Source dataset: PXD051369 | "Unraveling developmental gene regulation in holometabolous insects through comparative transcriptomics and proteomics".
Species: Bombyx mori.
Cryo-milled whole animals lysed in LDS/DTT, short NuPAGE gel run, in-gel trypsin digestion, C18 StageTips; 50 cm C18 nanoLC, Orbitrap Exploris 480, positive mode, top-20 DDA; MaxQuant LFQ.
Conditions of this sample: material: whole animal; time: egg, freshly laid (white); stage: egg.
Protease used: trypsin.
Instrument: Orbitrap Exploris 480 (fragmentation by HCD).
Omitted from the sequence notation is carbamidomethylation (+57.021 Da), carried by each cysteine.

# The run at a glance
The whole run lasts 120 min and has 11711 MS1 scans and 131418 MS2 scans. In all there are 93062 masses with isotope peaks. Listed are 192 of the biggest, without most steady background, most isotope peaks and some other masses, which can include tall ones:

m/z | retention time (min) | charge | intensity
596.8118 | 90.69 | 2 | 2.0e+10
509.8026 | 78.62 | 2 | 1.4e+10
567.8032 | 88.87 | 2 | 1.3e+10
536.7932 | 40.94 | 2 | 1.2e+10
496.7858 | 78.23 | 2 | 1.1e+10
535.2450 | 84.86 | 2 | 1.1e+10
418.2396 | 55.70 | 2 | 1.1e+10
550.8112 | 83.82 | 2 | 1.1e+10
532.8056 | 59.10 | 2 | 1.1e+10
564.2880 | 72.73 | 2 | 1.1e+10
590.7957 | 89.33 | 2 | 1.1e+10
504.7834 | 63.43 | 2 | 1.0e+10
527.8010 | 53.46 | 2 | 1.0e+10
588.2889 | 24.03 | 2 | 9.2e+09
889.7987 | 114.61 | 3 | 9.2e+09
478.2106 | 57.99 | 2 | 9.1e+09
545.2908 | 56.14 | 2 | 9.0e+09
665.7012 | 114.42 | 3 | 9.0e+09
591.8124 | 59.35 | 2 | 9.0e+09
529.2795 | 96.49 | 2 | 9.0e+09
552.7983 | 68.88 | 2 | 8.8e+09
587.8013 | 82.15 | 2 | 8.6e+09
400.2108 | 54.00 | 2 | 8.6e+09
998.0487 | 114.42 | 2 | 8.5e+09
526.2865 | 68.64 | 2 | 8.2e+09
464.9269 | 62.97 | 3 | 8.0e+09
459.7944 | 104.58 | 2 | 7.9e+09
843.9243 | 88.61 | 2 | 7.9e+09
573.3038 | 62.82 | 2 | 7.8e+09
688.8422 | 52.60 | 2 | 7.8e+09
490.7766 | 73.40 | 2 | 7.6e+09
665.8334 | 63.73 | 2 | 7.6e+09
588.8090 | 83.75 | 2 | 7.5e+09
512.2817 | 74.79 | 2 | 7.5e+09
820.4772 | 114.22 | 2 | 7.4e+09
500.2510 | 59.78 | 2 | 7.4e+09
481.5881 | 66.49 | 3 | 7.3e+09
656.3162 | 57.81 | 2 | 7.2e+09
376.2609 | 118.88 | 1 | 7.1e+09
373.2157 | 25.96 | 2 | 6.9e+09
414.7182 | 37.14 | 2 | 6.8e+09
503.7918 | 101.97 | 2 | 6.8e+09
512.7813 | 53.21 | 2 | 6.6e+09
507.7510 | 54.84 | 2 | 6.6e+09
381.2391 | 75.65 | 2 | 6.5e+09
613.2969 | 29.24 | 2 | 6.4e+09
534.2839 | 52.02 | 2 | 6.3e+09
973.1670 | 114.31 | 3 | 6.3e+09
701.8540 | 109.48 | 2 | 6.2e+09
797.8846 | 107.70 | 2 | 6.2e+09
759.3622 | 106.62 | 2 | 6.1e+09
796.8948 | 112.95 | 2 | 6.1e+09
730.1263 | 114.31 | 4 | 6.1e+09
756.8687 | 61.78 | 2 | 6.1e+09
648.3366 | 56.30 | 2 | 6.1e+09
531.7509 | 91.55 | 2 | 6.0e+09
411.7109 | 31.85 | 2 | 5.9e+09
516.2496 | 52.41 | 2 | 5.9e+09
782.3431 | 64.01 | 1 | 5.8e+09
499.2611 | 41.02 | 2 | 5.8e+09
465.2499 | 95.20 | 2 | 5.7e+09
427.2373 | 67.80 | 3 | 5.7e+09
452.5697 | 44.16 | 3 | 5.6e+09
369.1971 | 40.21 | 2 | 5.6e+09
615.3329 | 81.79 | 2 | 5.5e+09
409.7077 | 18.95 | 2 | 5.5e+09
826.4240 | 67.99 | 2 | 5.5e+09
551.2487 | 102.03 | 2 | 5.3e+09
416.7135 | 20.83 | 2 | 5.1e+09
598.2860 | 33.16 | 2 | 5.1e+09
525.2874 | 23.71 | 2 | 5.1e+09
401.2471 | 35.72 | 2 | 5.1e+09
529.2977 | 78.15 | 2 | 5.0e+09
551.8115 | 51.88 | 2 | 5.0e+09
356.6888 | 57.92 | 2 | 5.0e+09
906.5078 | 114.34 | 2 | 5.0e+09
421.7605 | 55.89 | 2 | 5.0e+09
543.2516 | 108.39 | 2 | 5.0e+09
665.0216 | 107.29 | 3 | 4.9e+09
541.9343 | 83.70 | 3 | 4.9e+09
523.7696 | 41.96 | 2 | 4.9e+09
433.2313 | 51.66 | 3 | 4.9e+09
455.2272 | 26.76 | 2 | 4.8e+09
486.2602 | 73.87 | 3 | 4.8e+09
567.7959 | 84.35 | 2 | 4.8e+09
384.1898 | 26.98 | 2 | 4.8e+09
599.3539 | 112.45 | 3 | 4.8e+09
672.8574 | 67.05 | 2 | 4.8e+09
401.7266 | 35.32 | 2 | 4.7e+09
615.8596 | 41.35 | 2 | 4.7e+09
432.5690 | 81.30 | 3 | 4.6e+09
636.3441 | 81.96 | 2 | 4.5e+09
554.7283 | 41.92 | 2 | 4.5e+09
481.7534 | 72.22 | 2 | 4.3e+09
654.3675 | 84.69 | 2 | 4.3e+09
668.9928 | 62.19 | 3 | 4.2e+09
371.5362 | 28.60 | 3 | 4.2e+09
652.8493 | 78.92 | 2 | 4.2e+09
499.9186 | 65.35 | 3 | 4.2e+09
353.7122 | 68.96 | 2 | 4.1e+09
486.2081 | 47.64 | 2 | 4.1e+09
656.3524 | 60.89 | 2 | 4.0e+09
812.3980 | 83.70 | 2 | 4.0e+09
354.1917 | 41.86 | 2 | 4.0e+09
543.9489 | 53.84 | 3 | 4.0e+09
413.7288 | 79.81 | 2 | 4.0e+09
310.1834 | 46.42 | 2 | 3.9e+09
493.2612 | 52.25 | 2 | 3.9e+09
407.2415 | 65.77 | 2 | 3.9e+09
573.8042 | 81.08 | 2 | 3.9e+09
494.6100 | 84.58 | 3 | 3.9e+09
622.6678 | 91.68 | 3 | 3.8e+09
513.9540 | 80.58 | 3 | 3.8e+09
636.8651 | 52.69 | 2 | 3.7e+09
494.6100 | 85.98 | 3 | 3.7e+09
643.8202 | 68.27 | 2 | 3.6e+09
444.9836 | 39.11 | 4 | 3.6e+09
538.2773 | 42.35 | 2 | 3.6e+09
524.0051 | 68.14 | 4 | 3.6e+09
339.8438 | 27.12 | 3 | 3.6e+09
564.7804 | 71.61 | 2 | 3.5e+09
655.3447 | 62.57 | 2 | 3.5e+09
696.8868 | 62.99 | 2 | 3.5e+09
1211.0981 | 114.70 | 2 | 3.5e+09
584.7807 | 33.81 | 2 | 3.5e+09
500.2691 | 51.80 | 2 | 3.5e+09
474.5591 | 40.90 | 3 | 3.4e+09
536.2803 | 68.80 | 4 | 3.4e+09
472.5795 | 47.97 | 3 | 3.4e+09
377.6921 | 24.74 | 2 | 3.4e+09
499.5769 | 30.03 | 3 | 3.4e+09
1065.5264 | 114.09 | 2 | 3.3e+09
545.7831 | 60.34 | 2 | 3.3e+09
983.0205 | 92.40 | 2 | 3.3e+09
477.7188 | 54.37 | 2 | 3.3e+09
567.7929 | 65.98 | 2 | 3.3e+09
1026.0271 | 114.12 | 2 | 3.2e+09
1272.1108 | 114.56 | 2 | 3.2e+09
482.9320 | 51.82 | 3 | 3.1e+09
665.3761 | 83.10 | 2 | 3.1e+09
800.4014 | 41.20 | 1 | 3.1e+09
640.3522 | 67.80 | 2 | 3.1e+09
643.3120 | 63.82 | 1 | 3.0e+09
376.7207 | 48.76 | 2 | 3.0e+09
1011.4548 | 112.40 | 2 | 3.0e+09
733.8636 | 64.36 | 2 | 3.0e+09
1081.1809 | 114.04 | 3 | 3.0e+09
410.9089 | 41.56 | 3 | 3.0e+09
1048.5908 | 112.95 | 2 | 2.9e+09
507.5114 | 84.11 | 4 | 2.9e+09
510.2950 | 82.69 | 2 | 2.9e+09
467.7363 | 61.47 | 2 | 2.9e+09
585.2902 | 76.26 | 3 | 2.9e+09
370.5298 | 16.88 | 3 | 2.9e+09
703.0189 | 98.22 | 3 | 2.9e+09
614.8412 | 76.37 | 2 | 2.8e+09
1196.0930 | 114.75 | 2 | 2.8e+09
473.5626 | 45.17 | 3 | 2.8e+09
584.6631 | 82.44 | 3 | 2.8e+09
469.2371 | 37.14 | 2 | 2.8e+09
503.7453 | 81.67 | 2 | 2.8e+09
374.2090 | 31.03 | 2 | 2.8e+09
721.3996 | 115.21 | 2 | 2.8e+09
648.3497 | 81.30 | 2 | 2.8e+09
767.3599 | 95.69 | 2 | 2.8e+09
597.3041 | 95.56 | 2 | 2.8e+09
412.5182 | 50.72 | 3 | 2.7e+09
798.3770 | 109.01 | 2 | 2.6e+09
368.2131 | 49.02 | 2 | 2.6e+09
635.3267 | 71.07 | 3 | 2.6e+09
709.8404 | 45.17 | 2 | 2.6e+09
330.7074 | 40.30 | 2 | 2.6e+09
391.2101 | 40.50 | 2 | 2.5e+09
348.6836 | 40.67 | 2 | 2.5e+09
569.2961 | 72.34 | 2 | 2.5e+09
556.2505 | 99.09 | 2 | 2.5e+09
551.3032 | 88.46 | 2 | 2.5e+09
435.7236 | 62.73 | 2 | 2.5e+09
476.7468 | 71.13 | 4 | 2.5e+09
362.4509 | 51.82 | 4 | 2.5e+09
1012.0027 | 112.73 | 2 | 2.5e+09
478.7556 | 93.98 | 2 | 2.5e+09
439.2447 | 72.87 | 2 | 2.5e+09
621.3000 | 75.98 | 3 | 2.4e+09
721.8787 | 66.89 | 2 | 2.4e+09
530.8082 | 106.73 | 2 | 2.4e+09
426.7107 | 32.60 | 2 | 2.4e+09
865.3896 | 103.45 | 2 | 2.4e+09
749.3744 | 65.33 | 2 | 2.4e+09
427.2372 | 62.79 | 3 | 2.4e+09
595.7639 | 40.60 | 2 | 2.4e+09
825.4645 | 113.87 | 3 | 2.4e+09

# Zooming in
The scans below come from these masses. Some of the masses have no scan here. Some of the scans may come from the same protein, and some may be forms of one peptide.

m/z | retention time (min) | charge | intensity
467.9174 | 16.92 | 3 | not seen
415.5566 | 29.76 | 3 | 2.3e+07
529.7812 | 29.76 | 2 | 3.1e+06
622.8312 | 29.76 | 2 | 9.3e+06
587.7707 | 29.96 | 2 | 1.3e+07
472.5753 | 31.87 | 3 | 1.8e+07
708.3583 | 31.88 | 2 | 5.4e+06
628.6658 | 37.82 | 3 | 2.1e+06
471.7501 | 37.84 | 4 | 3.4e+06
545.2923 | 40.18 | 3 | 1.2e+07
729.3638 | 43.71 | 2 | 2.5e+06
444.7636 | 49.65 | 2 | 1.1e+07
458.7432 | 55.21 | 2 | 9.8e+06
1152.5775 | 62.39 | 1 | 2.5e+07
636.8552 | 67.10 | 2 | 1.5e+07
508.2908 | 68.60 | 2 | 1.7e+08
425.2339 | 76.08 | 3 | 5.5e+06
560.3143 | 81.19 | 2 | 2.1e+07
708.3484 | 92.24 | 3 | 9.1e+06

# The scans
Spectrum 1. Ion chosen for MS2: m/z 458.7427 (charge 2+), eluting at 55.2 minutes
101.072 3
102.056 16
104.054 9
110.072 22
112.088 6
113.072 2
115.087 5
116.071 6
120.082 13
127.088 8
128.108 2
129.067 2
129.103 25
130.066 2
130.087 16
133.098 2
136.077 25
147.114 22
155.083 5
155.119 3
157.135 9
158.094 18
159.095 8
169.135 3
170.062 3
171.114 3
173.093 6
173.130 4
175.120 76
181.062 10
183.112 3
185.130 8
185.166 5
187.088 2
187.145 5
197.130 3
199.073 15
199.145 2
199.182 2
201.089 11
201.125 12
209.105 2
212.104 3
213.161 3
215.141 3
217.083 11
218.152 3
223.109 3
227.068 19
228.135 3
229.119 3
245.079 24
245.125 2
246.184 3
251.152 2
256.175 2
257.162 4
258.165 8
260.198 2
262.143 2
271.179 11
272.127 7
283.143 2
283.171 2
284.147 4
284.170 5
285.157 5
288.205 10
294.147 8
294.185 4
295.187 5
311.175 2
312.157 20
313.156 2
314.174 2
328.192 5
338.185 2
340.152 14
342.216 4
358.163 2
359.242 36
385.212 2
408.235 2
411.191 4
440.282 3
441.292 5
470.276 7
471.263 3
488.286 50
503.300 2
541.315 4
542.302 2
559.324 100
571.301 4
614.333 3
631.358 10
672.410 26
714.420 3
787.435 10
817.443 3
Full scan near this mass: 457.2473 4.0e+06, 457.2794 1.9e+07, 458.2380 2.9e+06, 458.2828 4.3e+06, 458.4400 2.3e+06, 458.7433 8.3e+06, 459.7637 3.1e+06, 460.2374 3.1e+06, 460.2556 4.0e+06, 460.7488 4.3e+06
Peptide call: EDIAEAIR
Posterior probability: 0.99
Close rivals: none close
Peak labels: 175.120 = y1 | 288.205 = y2 | 359.242 = y3 | 488.286 = y4 | 559.324 = y5 | 672.410 = y6 | 787.435 = y7 | 245.079 = b2 | 358.163 = b3 | 158.094 = y1-NH3 | 271.179 = y2-NH3 | 342.216 = y3-NH3 | 470.276 = y4-H2O | 471.263 = y4-NH3 | 541.315 = y5-H2O | 542.302 = y5-NH3 | 328.192 = y6-NH3²⁺ | 227.068 = b2-H2O | 340.152 = b3-H2O | 411.191 = b4-H2O | 102.056 = a1 | 217.083 = a2 | 157.135 = int(IA-CO) | 173.093 = int(AE-CO) | 185.130 = int(IA) | 201.089 = int(AE) | 201.125 = int(DI-CO) | 229.119 = int(DI) | 272.127 = int(AEA) | 314.174 = int(IAE) | 385.212 = int(IAEA) | 112.088 = R-NH3 immonium

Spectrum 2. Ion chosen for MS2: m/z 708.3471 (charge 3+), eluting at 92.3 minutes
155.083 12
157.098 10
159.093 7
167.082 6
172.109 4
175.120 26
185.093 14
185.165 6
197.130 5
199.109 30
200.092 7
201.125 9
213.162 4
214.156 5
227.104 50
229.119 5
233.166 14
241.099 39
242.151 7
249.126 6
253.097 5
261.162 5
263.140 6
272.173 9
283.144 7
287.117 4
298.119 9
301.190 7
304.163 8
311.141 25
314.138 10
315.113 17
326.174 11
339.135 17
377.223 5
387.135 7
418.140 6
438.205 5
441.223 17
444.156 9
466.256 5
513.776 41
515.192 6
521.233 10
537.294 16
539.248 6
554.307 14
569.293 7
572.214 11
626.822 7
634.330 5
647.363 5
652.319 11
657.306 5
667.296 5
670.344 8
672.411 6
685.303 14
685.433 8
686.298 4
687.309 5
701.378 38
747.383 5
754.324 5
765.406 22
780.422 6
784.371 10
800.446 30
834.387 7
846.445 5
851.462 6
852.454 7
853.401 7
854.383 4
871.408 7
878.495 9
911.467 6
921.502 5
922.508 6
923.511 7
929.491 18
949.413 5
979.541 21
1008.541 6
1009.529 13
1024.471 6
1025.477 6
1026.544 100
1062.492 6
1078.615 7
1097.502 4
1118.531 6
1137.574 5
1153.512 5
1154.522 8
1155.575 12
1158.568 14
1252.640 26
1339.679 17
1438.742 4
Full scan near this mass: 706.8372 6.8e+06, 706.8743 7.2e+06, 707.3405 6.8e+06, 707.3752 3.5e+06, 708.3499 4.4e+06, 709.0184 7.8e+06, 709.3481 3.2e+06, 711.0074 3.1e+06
Peptide call: GPCEQLVSPEPEVFLHER
Posterior probability: 0.99
Close rivals: none close
Peak labels: 175.120 = y1 | 304.163 = y2 | 441.223 = y3 | 554.307 = y4 | 701.378 = y5 | 800.446 = y6 | 929.491 = y7 | 1026.544 = y8 | 513.776 = y8²⁺ | 1252.640 = y10 | 626.822 = y10²⁺ | 1339.679 = y11 | 670.344 = y11²⁺ | 1438.742 = y12 | 155.083 = b2 | 315.113 = b3 | 444.156 = b4 | 572.214 = b5 | 685.303 = b6 | 784.371 = b7 | 871.408 = b8 | 1097.502 = b10 | 1008.541 = y8-H2O | 1137.574 = y9-H2O | 569.293 = y9-H2O²⁺ | 667.296 = b6-H2O | 854.383 = b8-NH3 | 287.117 = a3 | 657.306 = a6 | 157.098 = int(SP-CO) | 167.082 = int(SP-H2O) | 185.093 = int(SP) | 185.165 = int(LV-CO) | 199.109 = int(PE-CO) | 201.125 = int(EV-CO) | 213.162 = int(LV) | 214.156 = int(QL-CO) | 227.104 = int(PE) | 229.119 = int(EV) | 233.166 = int(FL-CO) | 242.151 = int(QL) | 261.162 = int(FL) | 314.138 = int(SPE) | 326.174 = int(PEV) | 387.135 = int(PCE) | 418.140 = int(CEQ) | 515.192 = int(PCEQ)

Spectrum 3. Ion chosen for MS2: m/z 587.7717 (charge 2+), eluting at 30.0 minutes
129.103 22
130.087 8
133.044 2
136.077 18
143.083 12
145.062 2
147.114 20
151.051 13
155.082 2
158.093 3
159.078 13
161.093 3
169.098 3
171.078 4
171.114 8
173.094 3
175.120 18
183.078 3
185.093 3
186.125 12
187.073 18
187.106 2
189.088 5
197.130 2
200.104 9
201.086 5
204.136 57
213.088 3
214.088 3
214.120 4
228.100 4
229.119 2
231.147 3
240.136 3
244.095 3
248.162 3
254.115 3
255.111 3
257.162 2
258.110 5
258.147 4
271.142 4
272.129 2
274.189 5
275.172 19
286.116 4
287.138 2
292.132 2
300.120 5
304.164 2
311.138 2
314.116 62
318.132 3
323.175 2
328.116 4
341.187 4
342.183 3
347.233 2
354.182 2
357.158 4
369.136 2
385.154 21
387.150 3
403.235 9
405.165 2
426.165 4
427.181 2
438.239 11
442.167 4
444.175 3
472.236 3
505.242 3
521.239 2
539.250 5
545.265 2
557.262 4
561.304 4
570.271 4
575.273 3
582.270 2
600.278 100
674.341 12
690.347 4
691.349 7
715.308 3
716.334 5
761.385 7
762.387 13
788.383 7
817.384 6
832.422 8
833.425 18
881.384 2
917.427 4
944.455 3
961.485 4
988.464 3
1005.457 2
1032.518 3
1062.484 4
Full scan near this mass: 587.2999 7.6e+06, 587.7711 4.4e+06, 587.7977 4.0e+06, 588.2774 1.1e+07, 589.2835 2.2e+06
Peptide call: DAAENPDDVTK
Posterior probability: 0.90
Close rivals: none close
Peak labels: 147.114 = y1 | 248.162 = y2 | 347.233 = y3 | 674.341 = y6 | 788.383 = y7 | 917.427 = y8 | 988.464 = y9 | 187.073 = b2 | 258.110 = b3 | 387.150 = b4 | 129.103 = y1-H2O | 130.087 = y1-NH3 | 159.078 = a2
Probably mixed in: AAAQAAESAEVR [z=2] - 143.083 = b2 | 175.120 = y1 | 214.120 = b3 | 274.189 = y2 | 403.235 = y3 | 561.304 = y5 | 690.347 = y6 | 761.385 = y7 | 832.422 = y8

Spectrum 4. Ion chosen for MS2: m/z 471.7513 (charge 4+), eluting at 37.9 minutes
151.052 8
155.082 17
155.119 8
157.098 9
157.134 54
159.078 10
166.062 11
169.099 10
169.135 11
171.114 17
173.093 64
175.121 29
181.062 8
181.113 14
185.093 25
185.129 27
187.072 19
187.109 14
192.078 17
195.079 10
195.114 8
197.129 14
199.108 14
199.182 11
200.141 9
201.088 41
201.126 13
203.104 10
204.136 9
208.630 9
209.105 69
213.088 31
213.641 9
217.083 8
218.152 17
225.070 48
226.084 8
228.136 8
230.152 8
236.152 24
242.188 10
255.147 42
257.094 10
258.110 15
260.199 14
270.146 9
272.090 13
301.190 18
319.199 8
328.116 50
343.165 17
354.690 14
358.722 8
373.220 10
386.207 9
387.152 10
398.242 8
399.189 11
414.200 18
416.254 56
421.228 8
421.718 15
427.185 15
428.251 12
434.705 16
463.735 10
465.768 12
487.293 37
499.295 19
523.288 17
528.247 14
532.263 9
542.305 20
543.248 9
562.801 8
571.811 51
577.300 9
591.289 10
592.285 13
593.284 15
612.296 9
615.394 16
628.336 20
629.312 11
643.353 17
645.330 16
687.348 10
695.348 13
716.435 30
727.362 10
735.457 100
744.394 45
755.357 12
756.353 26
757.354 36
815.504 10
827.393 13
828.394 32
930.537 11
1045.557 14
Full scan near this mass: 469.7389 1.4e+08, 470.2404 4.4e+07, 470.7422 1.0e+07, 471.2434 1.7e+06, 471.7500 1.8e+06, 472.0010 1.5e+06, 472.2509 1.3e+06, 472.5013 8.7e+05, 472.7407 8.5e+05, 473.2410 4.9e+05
Peptide call: LKDAAENPDDVTKAPTAK
Posterior probability: 0.99
Close rivals: none close
Peak labels: 218.152 = y2 | 319.199 = y3 | 416.254 = y4 | 208.630 = y4²⁺ | 487.293 = y5 | 615.394 = y6 | 716.435 = y7 | 358.722 = y7²⁺ | 815.504 = y8 | 930.537 = y9 | 465.768 = y9²⁺ | 1045.557 = y10 | 523.288 = y10²⁺ | 571.811 = y11²⁺ | 242.188 = b2 | 428.251 = b4 | 499.295 = b5 | 628.336 = b6 | 200.141 = y2-H2O | 201.126 = y2-NH3 | 301.190 = y3-H2O | 398.242 = y4-H2O | 562.801 = y11-H2O²⁺ | 258.110 = int(DAA) | 270.146 = int(APT) | 328.116 = int(PDD) | 386.207 = int(KDAA) | 387.152 = int(DAAE) | 427.185 = int(PDDV)

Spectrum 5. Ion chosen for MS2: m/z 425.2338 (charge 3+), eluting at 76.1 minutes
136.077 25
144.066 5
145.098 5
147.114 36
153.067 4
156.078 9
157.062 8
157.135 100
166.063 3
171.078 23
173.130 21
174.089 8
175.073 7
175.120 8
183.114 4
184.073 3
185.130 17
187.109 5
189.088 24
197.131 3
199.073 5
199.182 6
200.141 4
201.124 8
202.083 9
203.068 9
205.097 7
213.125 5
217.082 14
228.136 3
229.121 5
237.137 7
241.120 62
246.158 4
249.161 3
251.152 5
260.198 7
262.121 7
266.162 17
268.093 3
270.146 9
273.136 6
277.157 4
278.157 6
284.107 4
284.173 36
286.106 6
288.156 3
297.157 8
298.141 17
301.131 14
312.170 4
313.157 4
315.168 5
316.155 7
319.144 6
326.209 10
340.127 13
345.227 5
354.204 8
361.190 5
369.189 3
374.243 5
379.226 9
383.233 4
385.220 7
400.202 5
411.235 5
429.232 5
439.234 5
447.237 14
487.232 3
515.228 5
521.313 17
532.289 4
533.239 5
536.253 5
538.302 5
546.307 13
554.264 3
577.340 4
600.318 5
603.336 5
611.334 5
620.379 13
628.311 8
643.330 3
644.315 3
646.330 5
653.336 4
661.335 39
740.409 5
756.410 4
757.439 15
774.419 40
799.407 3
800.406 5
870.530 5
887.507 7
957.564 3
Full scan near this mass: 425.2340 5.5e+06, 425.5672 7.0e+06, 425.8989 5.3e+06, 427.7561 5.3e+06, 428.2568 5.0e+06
Peptide call: not identified

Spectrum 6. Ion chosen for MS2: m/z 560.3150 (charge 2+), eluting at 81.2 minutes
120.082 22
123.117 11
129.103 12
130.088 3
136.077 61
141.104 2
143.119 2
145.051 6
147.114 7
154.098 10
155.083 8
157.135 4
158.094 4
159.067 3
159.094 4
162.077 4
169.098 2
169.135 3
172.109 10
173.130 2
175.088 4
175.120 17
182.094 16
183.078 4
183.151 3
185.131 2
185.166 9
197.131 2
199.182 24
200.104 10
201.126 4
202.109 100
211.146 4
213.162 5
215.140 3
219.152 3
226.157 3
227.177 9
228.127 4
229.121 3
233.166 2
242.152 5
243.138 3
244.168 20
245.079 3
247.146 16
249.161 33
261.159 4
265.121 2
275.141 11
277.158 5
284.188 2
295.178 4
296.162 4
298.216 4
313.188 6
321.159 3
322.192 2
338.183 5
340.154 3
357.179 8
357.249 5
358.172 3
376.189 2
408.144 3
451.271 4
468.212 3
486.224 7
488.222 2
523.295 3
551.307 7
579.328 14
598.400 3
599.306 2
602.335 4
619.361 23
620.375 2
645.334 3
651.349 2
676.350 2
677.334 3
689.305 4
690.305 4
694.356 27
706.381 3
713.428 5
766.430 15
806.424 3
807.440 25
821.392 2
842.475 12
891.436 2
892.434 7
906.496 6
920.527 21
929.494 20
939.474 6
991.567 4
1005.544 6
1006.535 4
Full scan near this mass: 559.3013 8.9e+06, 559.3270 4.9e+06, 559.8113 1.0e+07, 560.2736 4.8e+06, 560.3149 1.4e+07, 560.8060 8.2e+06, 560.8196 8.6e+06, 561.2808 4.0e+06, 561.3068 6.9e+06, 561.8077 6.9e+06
Peptide call: QALLDQIYR
Posterior probability: 0.99
Close rivals: none close
Peak labels: 175.120 = y1 | 338.183 = y2 | 451.271 = y3 | 579.328 = y4 | 694.356 = y5 | 807.440 = y6 | 920.527 = y7 | 991.567 = y8 | 200.104 = b2 | 313.188 = b3 | 158.094 = y1-NH3 | 321.159 = y2-NH3 | 676.350 = y5-H2O | 677.334 = y5-NH3 | 182.094 = b2-H2O | 183.078 = b2-NH3 | 295.178 = b3-H2O | 296.162 = b3-NH3 | 523.295 = b5-H2O | 651.349 = b6-H2O | 172.109 = a2 | 551.307 = precursor-H2O²⁺ | 298.216 = int(ALL) | 357.179 = int(LDQ) | 136.077 = Y immonium

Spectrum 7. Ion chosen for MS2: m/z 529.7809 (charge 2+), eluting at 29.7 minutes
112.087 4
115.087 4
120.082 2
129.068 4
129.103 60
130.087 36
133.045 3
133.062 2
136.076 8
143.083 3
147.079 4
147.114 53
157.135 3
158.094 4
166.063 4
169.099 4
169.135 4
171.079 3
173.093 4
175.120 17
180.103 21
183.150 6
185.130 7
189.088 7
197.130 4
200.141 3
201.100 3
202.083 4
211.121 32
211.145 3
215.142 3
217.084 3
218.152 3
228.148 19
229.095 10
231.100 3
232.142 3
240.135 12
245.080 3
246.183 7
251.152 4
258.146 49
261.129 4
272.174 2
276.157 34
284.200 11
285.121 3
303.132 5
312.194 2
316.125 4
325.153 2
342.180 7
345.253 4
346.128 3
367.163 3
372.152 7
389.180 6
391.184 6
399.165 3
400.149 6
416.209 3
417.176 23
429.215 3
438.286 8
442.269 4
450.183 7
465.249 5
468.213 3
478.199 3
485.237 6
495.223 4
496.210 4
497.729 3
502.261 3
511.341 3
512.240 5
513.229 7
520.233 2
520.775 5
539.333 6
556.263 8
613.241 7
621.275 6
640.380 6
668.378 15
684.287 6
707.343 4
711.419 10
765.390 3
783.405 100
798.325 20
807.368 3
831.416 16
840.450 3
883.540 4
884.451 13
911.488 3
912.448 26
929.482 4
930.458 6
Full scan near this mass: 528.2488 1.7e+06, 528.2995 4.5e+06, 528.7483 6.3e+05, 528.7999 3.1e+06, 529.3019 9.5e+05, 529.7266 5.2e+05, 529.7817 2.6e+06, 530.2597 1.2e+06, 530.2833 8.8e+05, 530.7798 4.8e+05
Peptide call: ARPITEDEK
Posterior probability: 0.99
Close rivals: none close
Peak labels: 147.114 = y1 | 276.157 = y2 | 391.184 = y3 | 520.233 = y4 | 621.275 = y5 | 831.416 = y7 | 416.209 = y7²⁺ | 228.148 = b2 | 438.286 = b4 | 539.333 = b5 | 668.378 = b6 | 783.405 = b7 | 912.448 = b8 | 129.103 = y1-H2O | 130.087 = y1-NH3 | 258.146 = y2-H2O | 211.121 = b2-NH3 | 765.390 = b7-H2O | 511.341 = a5 | 640.380 = a6 | 884.451 = a8 | 520.775 = precursor-H2O²⁺ | 183.150 = int(PI-CO) | 197.130 = int(IT-H2O) | 211.145 = int(PI) | 215.142 = int(IT) | 217.084 = int(ED-CO) | 231.100 = int(TE) | 245.080 = int(ED) | 312.194 = int(PIT) | 346.128 = int(TED) | 556.263 = int(PITED) | 112.087 = R-NH3 immonium

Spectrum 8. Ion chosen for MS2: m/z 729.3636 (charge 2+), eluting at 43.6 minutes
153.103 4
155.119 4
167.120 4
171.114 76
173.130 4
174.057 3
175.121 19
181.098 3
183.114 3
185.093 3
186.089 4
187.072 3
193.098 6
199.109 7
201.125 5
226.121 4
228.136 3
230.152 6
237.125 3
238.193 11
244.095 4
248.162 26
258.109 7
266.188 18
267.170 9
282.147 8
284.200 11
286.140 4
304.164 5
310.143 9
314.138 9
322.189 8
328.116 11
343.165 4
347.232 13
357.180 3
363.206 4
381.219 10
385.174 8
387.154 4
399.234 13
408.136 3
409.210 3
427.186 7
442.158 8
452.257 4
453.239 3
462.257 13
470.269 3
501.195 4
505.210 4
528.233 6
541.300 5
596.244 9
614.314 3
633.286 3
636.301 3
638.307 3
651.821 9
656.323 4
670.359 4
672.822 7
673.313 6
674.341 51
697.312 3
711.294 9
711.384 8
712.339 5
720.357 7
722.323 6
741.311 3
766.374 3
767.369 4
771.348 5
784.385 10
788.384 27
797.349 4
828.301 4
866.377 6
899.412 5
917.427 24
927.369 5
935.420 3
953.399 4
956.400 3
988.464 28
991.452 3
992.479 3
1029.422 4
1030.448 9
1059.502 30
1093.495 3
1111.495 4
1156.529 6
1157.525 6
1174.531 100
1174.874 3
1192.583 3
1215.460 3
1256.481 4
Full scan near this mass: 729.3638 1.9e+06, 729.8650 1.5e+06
Against scan 3, this peptide measures about 283.18 Da heavier. The peaks in common include scan 3's y2, y3, y6, y7, y8 and y9. Moved by the same mass: scan 3's b2 to 470.269 (b4 here), b3 to 541.300 (b5 here).
Peptide call: [Acetyl]-LKDAAENPDDVTK
Posterior probability: 0.60
Close rivals: LK[Acetyl]DAAENPDDVTK (prob. 0.25); something unlisted (prob. 0.15)
Positional isomers that this scan does not fully resolve.
Peak labels, taking the likeliest candidate: 248.162 = y2 | 347.232 = y3 | 462.257 = y4 | 674.341 = y6 | 788.384 = y7 | 917.427 = y8 | 988.464 = y9 | 1059.502 = y10 | 1174.531 = y11 | 651.821 = y12²⁺ | 284.200 = b2 | 470.269 = b4 | 541.300 = b5 | 784.385 = b7 | 1111.495 = b10 | 230.152 = y2-H2O | 899.412 = y8-H2O | 1156.529 = y11-H2O | 266.188 = b2-H2O | 267.170 = b2-NH3 | 381.219 = b3-H2O | 452.257 = b4-H2O | 453.239 = b4-NH3 | 766.374 = b7-H2O | 767.369 = b7-NH3 | 1093.495 = b10-H2O | 720.357 = precursor-H2O²⁺ | 173.130 = int(VT-CO) | 183.114 = int(VT-H2O) | 187.072 = int(DA) | 201.125 = int(VT) | 244.095 = int(EN) | 258.109 = int(DAA) | 328.116 = int(PDD) | 387.154 = int(DAAE) | 427.186 = int(PDDV) | 442.158 = int(NPDD) | 528.233 = int(PDDVT) | 1157.525 = y11-H2O M+1

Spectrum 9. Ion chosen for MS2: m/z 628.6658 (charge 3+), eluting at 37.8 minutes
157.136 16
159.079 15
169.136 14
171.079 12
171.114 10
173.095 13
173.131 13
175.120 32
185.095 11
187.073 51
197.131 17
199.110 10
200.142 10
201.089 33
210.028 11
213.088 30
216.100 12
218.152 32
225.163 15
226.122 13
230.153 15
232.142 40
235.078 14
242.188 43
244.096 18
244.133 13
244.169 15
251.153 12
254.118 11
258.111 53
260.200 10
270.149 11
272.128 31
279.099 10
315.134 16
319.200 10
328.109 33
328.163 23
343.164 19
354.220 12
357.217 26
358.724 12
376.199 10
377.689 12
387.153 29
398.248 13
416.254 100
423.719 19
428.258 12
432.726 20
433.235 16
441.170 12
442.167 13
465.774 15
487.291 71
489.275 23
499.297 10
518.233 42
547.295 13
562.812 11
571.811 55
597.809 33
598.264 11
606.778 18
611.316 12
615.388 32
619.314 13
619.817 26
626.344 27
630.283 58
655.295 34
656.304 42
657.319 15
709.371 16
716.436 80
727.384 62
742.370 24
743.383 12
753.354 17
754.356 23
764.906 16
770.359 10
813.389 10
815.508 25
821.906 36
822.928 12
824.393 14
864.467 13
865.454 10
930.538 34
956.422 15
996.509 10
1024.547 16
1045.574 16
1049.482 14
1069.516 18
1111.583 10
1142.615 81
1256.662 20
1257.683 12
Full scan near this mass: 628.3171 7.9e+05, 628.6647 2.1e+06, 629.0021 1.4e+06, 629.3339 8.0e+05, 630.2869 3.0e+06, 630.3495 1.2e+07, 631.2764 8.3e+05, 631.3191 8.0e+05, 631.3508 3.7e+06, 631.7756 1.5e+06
The same neutral mass as scan 4, at another charge and at about the same time. Shared peaks include that scan's y5, y6, y7, y7²⁺, y8, y9, y9²⁺ and y11²⁺.
Peptide call: LKDAAENPDDVTKAPTAK
Posterior probability: 0.99
Close rivals: none close
Peak labels: 218.152 = y2 | 319.200 = y3 | 416.254 = y4 | 487.291 = y5 | 615.388 = y6 | 716.436 = y7 | 358.724 = y7²⁺ | 815.508 = y8 | 930.538 = y9 | 465.774 = y9²⁺ | 1142.615 = y11 | 571.811 = y11²⁺ | 1256.662 = y12 | 821.906 = y16²⁺ | 242.188 = b2 | 357.217 = b3 | 428.258 = b4 | 499.297 = b5 | 200.142 = y2-H2O | 562.812 = y11-H2O²⁺ | 813.389 = y16-NH3²⁺ | 225.163 = b2-NH3 | 258.111 = int(DAA) | 270.149 = int(APT) | 272.128 = int(AAE) | 315.134 = int(AEN) | 387.153 = int(DAAE)

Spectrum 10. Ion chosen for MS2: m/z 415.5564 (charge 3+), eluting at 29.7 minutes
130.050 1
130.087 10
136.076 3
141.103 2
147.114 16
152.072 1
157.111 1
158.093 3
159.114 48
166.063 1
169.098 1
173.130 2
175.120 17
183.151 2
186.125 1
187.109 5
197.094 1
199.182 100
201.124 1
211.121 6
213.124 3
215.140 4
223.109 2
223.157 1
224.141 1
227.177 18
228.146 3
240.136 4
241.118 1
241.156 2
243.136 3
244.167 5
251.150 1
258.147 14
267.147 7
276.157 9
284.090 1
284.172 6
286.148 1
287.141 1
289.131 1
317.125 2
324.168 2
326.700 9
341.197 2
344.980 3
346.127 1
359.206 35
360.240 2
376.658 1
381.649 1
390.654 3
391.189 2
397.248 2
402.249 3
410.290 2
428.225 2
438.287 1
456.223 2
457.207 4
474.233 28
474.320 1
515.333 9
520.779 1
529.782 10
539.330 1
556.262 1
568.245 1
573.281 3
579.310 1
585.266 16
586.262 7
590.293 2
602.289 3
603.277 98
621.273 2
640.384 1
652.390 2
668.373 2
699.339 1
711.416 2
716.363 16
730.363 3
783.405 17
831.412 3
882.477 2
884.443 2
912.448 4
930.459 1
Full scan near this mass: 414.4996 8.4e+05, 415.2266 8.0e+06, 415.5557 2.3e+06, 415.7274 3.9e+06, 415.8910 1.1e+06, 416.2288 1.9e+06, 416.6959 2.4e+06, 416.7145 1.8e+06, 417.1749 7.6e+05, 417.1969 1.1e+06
Compared with scan 7, the neutral mass is about 186.10 Da heavier. The two peak together, so the shorter may have broken off the longer in the ion source. The peaks in common include that scan's y1, y2, y3, y5 and y7.
Peptide call: SVARPITEDEK
Posterior probability: 0.99
Close rivals: none close
Peak labels: 147.114 = y1 | 276.157 = y2 | 391.189 = y3 | 621.273 = y5 | 831.412 = y7 | 529.782 = y9²⁺ | 579.310 = y10²⁺ | 187.109 = b2 | 258.147 = b3 | 130.087 = y1-NH3 | 520.779 = y9-H2O²⁺ | 169.098 = b2-H2O | 240.136 = b3-H2O | 159.114 = a2

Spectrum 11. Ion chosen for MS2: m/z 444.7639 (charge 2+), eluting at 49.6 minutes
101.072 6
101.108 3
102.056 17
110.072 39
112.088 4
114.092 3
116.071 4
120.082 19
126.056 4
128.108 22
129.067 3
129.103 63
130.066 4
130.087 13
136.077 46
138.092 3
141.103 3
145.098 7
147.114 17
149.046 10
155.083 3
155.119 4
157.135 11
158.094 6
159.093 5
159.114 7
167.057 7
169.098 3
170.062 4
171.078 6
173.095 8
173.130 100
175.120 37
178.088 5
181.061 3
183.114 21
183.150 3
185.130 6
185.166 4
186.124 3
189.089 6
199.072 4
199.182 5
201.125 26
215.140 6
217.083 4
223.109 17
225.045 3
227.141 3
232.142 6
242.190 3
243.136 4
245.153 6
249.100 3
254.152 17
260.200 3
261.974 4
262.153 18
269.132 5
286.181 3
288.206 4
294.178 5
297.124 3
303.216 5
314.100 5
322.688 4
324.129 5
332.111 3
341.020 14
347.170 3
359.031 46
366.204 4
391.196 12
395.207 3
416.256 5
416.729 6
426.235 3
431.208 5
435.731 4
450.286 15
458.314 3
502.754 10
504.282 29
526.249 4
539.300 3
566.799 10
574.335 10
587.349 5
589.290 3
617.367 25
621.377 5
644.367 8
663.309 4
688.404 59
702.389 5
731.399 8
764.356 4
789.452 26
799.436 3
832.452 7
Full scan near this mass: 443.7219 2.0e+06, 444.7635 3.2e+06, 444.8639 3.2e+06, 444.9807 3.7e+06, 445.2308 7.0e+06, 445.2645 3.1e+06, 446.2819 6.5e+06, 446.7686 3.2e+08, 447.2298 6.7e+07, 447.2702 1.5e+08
Peptide call: VTALIESR
Posterior probability: 0.99
Close rivals: none close
Peak labels: 175.120 = y1 | 262.153 = y2 | 391.196 = y3 | 504.282 = y4 | 617.367 = y5 | 688.404 = y6 | 789.452 = y7 | 201.125 = b2 | 158.094 = y1-NH3 | 183.114 = b2-H2O | 254.152 = b3-H2O | 173.130 = a2 | 286.181 = int(TAL) | 102.056 = E immonium | 112.088 = R-NH3 immonium
Probably mixed in: SLESDLKGDTSGHFKR [z=4] - 303.216 = y2 | 450.286 = y3 | 587.349 = y4 | 644.367 = y5 | 731.399 = y6 | 832.452 = y7

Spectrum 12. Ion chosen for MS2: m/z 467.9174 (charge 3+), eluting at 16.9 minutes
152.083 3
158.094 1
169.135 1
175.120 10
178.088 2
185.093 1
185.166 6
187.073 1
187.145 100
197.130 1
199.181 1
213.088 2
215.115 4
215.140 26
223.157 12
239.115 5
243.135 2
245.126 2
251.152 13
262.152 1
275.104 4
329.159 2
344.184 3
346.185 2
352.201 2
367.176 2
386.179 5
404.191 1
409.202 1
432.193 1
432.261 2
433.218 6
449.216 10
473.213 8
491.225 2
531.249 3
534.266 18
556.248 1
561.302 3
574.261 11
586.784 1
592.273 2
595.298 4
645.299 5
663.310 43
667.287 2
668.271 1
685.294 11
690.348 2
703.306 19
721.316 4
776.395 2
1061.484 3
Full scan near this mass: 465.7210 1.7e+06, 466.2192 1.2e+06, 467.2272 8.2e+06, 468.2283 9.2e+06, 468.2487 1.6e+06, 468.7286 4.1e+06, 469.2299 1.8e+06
Peptide call: VLKGEANEEERK
Posterior probability: 0.90
Close rivals: none close
Peak labels: 432.261 = y3 | 561.302 = y4 | 690.348 = y5 | 1061.484 = y9 | 531.249 = y9²⁺ | 595.298 = y10²⁺ | 586.784 = y10-NH3²⁺ | 185.166 = a2

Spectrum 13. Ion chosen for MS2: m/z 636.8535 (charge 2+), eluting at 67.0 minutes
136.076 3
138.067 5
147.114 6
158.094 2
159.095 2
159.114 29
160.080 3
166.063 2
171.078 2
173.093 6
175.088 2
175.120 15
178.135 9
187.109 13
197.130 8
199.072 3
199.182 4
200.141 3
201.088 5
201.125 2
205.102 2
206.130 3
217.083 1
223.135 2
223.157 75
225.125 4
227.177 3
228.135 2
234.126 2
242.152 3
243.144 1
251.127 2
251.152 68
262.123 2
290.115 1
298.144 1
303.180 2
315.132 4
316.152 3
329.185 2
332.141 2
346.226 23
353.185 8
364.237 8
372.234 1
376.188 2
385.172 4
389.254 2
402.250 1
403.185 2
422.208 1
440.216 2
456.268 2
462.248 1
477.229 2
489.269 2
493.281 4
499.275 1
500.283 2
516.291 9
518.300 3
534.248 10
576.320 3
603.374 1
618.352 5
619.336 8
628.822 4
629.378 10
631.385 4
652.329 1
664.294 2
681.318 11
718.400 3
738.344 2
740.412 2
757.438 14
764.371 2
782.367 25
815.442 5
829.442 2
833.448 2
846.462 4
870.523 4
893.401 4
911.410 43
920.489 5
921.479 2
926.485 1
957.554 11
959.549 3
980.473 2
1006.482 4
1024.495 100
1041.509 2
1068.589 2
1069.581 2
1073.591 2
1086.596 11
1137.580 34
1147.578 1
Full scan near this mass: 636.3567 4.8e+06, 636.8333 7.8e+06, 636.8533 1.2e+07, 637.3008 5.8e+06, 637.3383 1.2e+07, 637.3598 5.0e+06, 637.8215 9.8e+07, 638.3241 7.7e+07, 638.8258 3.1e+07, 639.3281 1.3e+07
Peptide call: SVESLQINVQR
Posterior probability: 0.99
Close rivals: none close
Peak labels: 175.120 = y1 | 303.180 = y2 | 402.250 = y3 | 516.291 = y4 | 629.378 = y5 | 757.438 = y6 | 870.523 = y7 | 957.554 = y8 | 1086.596 = y9 | 187.109 = b2 | 316.152 = b3 | 403.185 = b4 | 158.094 = y1-NH3 | 740.412 = y6-NH3 | 1068.589 = y9-H2O | 1069.581 = y9-NH3 | 298.144 = b3-H2O | 385.172 = b4-H2O | 159.114 = a2
Probably mixed in: AENLQDTELLK [z=2] - 147.114 = y1 | 201.088 = b2 | 315.132 = b3 | 603.374 = y5 | 718.400 = y6 | 846.462 = y7 | 959.549 = y8 | 1073.591 = y9

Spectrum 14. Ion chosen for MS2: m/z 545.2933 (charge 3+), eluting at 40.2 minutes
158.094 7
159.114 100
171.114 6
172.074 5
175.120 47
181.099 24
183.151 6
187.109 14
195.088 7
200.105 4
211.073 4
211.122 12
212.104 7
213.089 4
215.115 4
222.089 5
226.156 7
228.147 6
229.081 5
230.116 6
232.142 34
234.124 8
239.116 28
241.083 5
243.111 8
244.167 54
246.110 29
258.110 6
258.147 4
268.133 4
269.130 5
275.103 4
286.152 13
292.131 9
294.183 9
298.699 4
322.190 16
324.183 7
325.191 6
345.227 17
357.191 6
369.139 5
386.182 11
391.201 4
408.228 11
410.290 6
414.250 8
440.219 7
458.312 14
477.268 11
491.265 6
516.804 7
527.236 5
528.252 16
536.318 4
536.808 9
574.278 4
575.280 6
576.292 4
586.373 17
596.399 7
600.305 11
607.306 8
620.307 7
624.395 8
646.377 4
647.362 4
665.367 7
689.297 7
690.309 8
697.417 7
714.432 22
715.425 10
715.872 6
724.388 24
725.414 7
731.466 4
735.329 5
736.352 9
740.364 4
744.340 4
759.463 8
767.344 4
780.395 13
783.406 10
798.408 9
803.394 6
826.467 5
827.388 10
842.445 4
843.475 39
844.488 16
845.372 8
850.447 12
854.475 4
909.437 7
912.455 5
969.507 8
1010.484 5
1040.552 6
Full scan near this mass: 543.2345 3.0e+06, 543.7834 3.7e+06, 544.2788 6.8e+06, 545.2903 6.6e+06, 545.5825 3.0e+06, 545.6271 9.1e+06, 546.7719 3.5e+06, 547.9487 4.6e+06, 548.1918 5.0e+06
Against scan 10, this peptide measures about 389.21 Da heavier. Shared peaks include scan 10's b2 and b3. Shifted by that mass, divided by the ion's charge: that scan's y1 to 536.318 (y4 here), y2 to 665.367 (y5 here), y3 to 780.395 (y6 here), y5 to 1010.484 (y8 here), y9²⁺ to 724.388 (y12²⁺ here).
Peptide call: SVARPITEDEKNFK
Posterior probability: 0.99
Close rivals: none close
Peak labels: 294.183 = y2 | 408.228 = y3 | 536.318 = y4 | 665.367 = y5 | 780.395 = y6 | 909.437 = y7 | 1010.484 = y8 | 724.388 = y12²⁺ | 187.109 = b2 | 258.147 = b3 | 414.250 = b4 | 624.395 = b6 | 854.475 = b8 | 969.507 = b9 | 391.201 = y3-NH3 | 647.362 = y5-H2O | 324.183 = y5-H2O²⁺ | 715.872 = y12-NH3²⁺ | 159.114 = a2

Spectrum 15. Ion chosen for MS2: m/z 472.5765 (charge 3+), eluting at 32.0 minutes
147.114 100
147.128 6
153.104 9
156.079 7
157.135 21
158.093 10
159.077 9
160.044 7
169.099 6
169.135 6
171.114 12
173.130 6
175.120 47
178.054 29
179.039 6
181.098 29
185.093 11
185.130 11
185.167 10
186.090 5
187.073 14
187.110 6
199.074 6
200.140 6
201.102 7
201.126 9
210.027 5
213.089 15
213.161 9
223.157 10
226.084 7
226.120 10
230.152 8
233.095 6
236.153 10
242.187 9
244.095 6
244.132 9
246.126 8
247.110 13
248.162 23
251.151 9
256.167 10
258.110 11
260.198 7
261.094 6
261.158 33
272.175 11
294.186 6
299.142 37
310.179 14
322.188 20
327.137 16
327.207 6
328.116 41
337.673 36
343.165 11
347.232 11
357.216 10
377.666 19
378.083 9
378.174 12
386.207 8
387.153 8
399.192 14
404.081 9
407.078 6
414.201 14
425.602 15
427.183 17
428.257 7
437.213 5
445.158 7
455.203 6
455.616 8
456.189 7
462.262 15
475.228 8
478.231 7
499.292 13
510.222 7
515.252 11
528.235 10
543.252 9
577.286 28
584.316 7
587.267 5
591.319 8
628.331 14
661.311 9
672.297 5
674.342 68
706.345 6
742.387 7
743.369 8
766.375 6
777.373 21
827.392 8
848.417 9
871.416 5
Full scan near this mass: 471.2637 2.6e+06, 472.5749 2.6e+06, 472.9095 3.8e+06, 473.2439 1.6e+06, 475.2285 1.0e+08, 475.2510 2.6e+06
Relative to scan 3, the neutral mass is about 241.18 Da heavier. The peaks in common include that scan's y1, y2, y3 and y6. Shifted by that mass: that scan's b2 to 428.257 (b4 here), b3 to 499.292 (b5 here), b4 to 628.331 (b6 here).
Peptide call: LKDAAENPDDVTK
Posterior probability: 0.99
Close rivals: none close
Peak labels: 147.114 = y1 | 248.162 = y2 | 347.232 = y3 | 462.262 = y4 | 577.286 = y5 | 674.342 = y6 | 337.673 = y6²⁺ | 242.187 = b2 | 357.216 = b3 | 428.257 = b4 | 499.292 = b5 | 628.331 = b6 | 742.387 = b7 | 230.152 = y2-H2O | 258.110 = int(DAA) | 328.116 = int(PDD) | 386.207 = int(KDAA) | 387.153 = int(DAAE) | 427.183 = int(PDDV) | 528.235 = int(PDDVT)

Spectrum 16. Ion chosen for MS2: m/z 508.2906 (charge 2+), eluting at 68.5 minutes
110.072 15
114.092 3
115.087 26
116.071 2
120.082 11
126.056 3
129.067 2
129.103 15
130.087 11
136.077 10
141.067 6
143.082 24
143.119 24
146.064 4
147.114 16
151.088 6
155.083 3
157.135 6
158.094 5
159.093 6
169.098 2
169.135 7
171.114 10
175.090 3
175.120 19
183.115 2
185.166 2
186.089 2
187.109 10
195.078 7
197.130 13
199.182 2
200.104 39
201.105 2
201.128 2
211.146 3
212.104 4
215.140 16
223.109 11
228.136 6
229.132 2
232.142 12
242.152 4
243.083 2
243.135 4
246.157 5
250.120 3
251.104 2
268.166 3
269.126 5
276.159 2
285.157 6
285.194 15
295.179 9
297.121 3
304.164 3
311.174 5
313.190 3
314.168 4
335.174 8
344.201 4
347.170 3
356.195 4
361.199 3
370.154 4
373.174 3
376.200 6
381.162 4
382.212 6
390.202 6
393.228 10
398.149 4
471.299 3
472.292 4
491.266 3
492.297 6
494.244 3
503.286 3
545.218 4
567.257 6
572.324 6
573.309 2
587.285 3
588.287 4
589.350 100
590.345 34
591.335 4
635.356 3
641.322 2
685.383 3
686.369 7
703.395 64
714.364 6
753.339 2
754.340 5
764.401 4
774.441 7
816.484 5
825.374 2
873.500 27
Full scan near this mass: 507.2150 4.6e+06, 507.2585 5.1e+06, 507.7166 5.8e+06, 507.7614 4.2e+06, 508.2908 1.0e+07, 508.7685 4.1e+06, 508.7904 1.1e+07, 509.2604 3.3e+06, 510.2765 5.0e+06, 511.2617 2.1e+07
Peptide call: AAGLNPVFAR
Posterior probability: 0.99
Close rivals: none close
Peak labels: 175.120 = y1 | 246.157 = y2 | 393.228 = y3 | 492.297 = y4 | 589.350 = y5 | 295.179 = y5²⁺ | 703.395 = y6 | 816.484 = y7 | 873.500 = y8 | 143.082 = b2 | 200.104 = b3 | 313.190 = b4 | 158.094 = y1-NH3 | 229.132 = y2-NH3 | 376.200 = y3-NH3 | 572.324 = y5-NH3 | 686.369 = y6-NH3 | 115.087 = a2 | 285.194 = a4 | 129.067 = int(AG) | 143.119 = int(GL-CO) | 169.135 = int(PV-CO) | 171.114 = int(GL) | 197.130 = int(PV) | 212.104 = int(NP) | 228.136 = int(LN) | 242.152 = int(AGL) | 285.157 = int(GLN) | 311.174 = int(NPV) | 344.201 = int(PVF) | 356.195 = int(AGLN) | 382.212 = int(GLNP) | 120.082 = F immonium | 201.105 = b3 M+1

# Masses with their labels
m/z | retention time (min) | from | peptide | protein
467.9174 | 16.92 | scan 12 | VLKGEANEEERK | RpL13
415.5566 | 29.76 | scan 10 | SVARPITEDEK | RpL13
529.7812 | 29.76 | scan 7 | ARPITEDEK | RpL13
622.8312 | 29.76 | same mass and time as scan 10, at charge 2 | SVARPITEDEK | RpL13
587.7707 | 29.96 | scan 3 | DAAENPDDVTK | RpL13
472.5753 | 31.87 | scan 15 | LKDAAENPDDVTK | RpL13
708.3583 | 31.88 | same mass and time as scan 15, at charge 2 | LKDAAENPDDVTK | RpL13
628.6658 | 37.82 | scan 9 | LKDAAENPDDVTKAPTAK | RpL13
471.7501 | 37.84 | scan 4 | LKDAAENPDDVTKAPTAK | RpL13
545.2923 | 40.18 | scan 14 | SVARPITEDEKNFK | RpL13
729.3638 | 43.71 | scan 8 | [Acetyl]-LKDAAENPDDVTK (site uncertain) | RpL13
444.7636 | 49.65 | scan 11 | VTALIESR | PPM-type phosphatase domain-containing protein (A0A8R2AJI2)
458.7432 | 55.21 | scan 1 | EDIAEAIR | PPM-type phosphatase domain-containing protein (A0A8R2AJI2)
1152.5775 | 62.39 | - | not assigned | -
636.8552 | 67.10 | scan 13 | SVESLQINVQR | RpL13
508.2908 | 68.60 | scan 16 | AAGLNPVFAR | RpL13
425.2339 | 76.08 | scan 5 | not assigned | -
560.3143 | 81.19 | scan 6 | QALLDQIYR | PPM-type phosphatase domain-containing protein (A0A8R2AJI2)
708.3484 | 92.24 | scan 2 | GPCEQLVSPEPEVFLHER | PPM-type phosphatase domain-containing protein (A0A8R2AJI2)

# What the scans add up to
- Scans 1, 2, 6 and 11: 4 peptides of PPM-type phosphatase domain-containing protein (A0A8R2AJI2). These scans cover residues 88-95, 202-219, 309-316 and 350-358 of its 380 residues.
- Scans 3, 4, 7, 8, 9, 10, 12, 13, 14, 15 and 16: 9 peptides of 60S ribosomal protein L13 (RpL13, Q5UAS6). These scans cover residues 82-91, 105-115, 132-143, 162-175 and 197-214 of its 220 residues.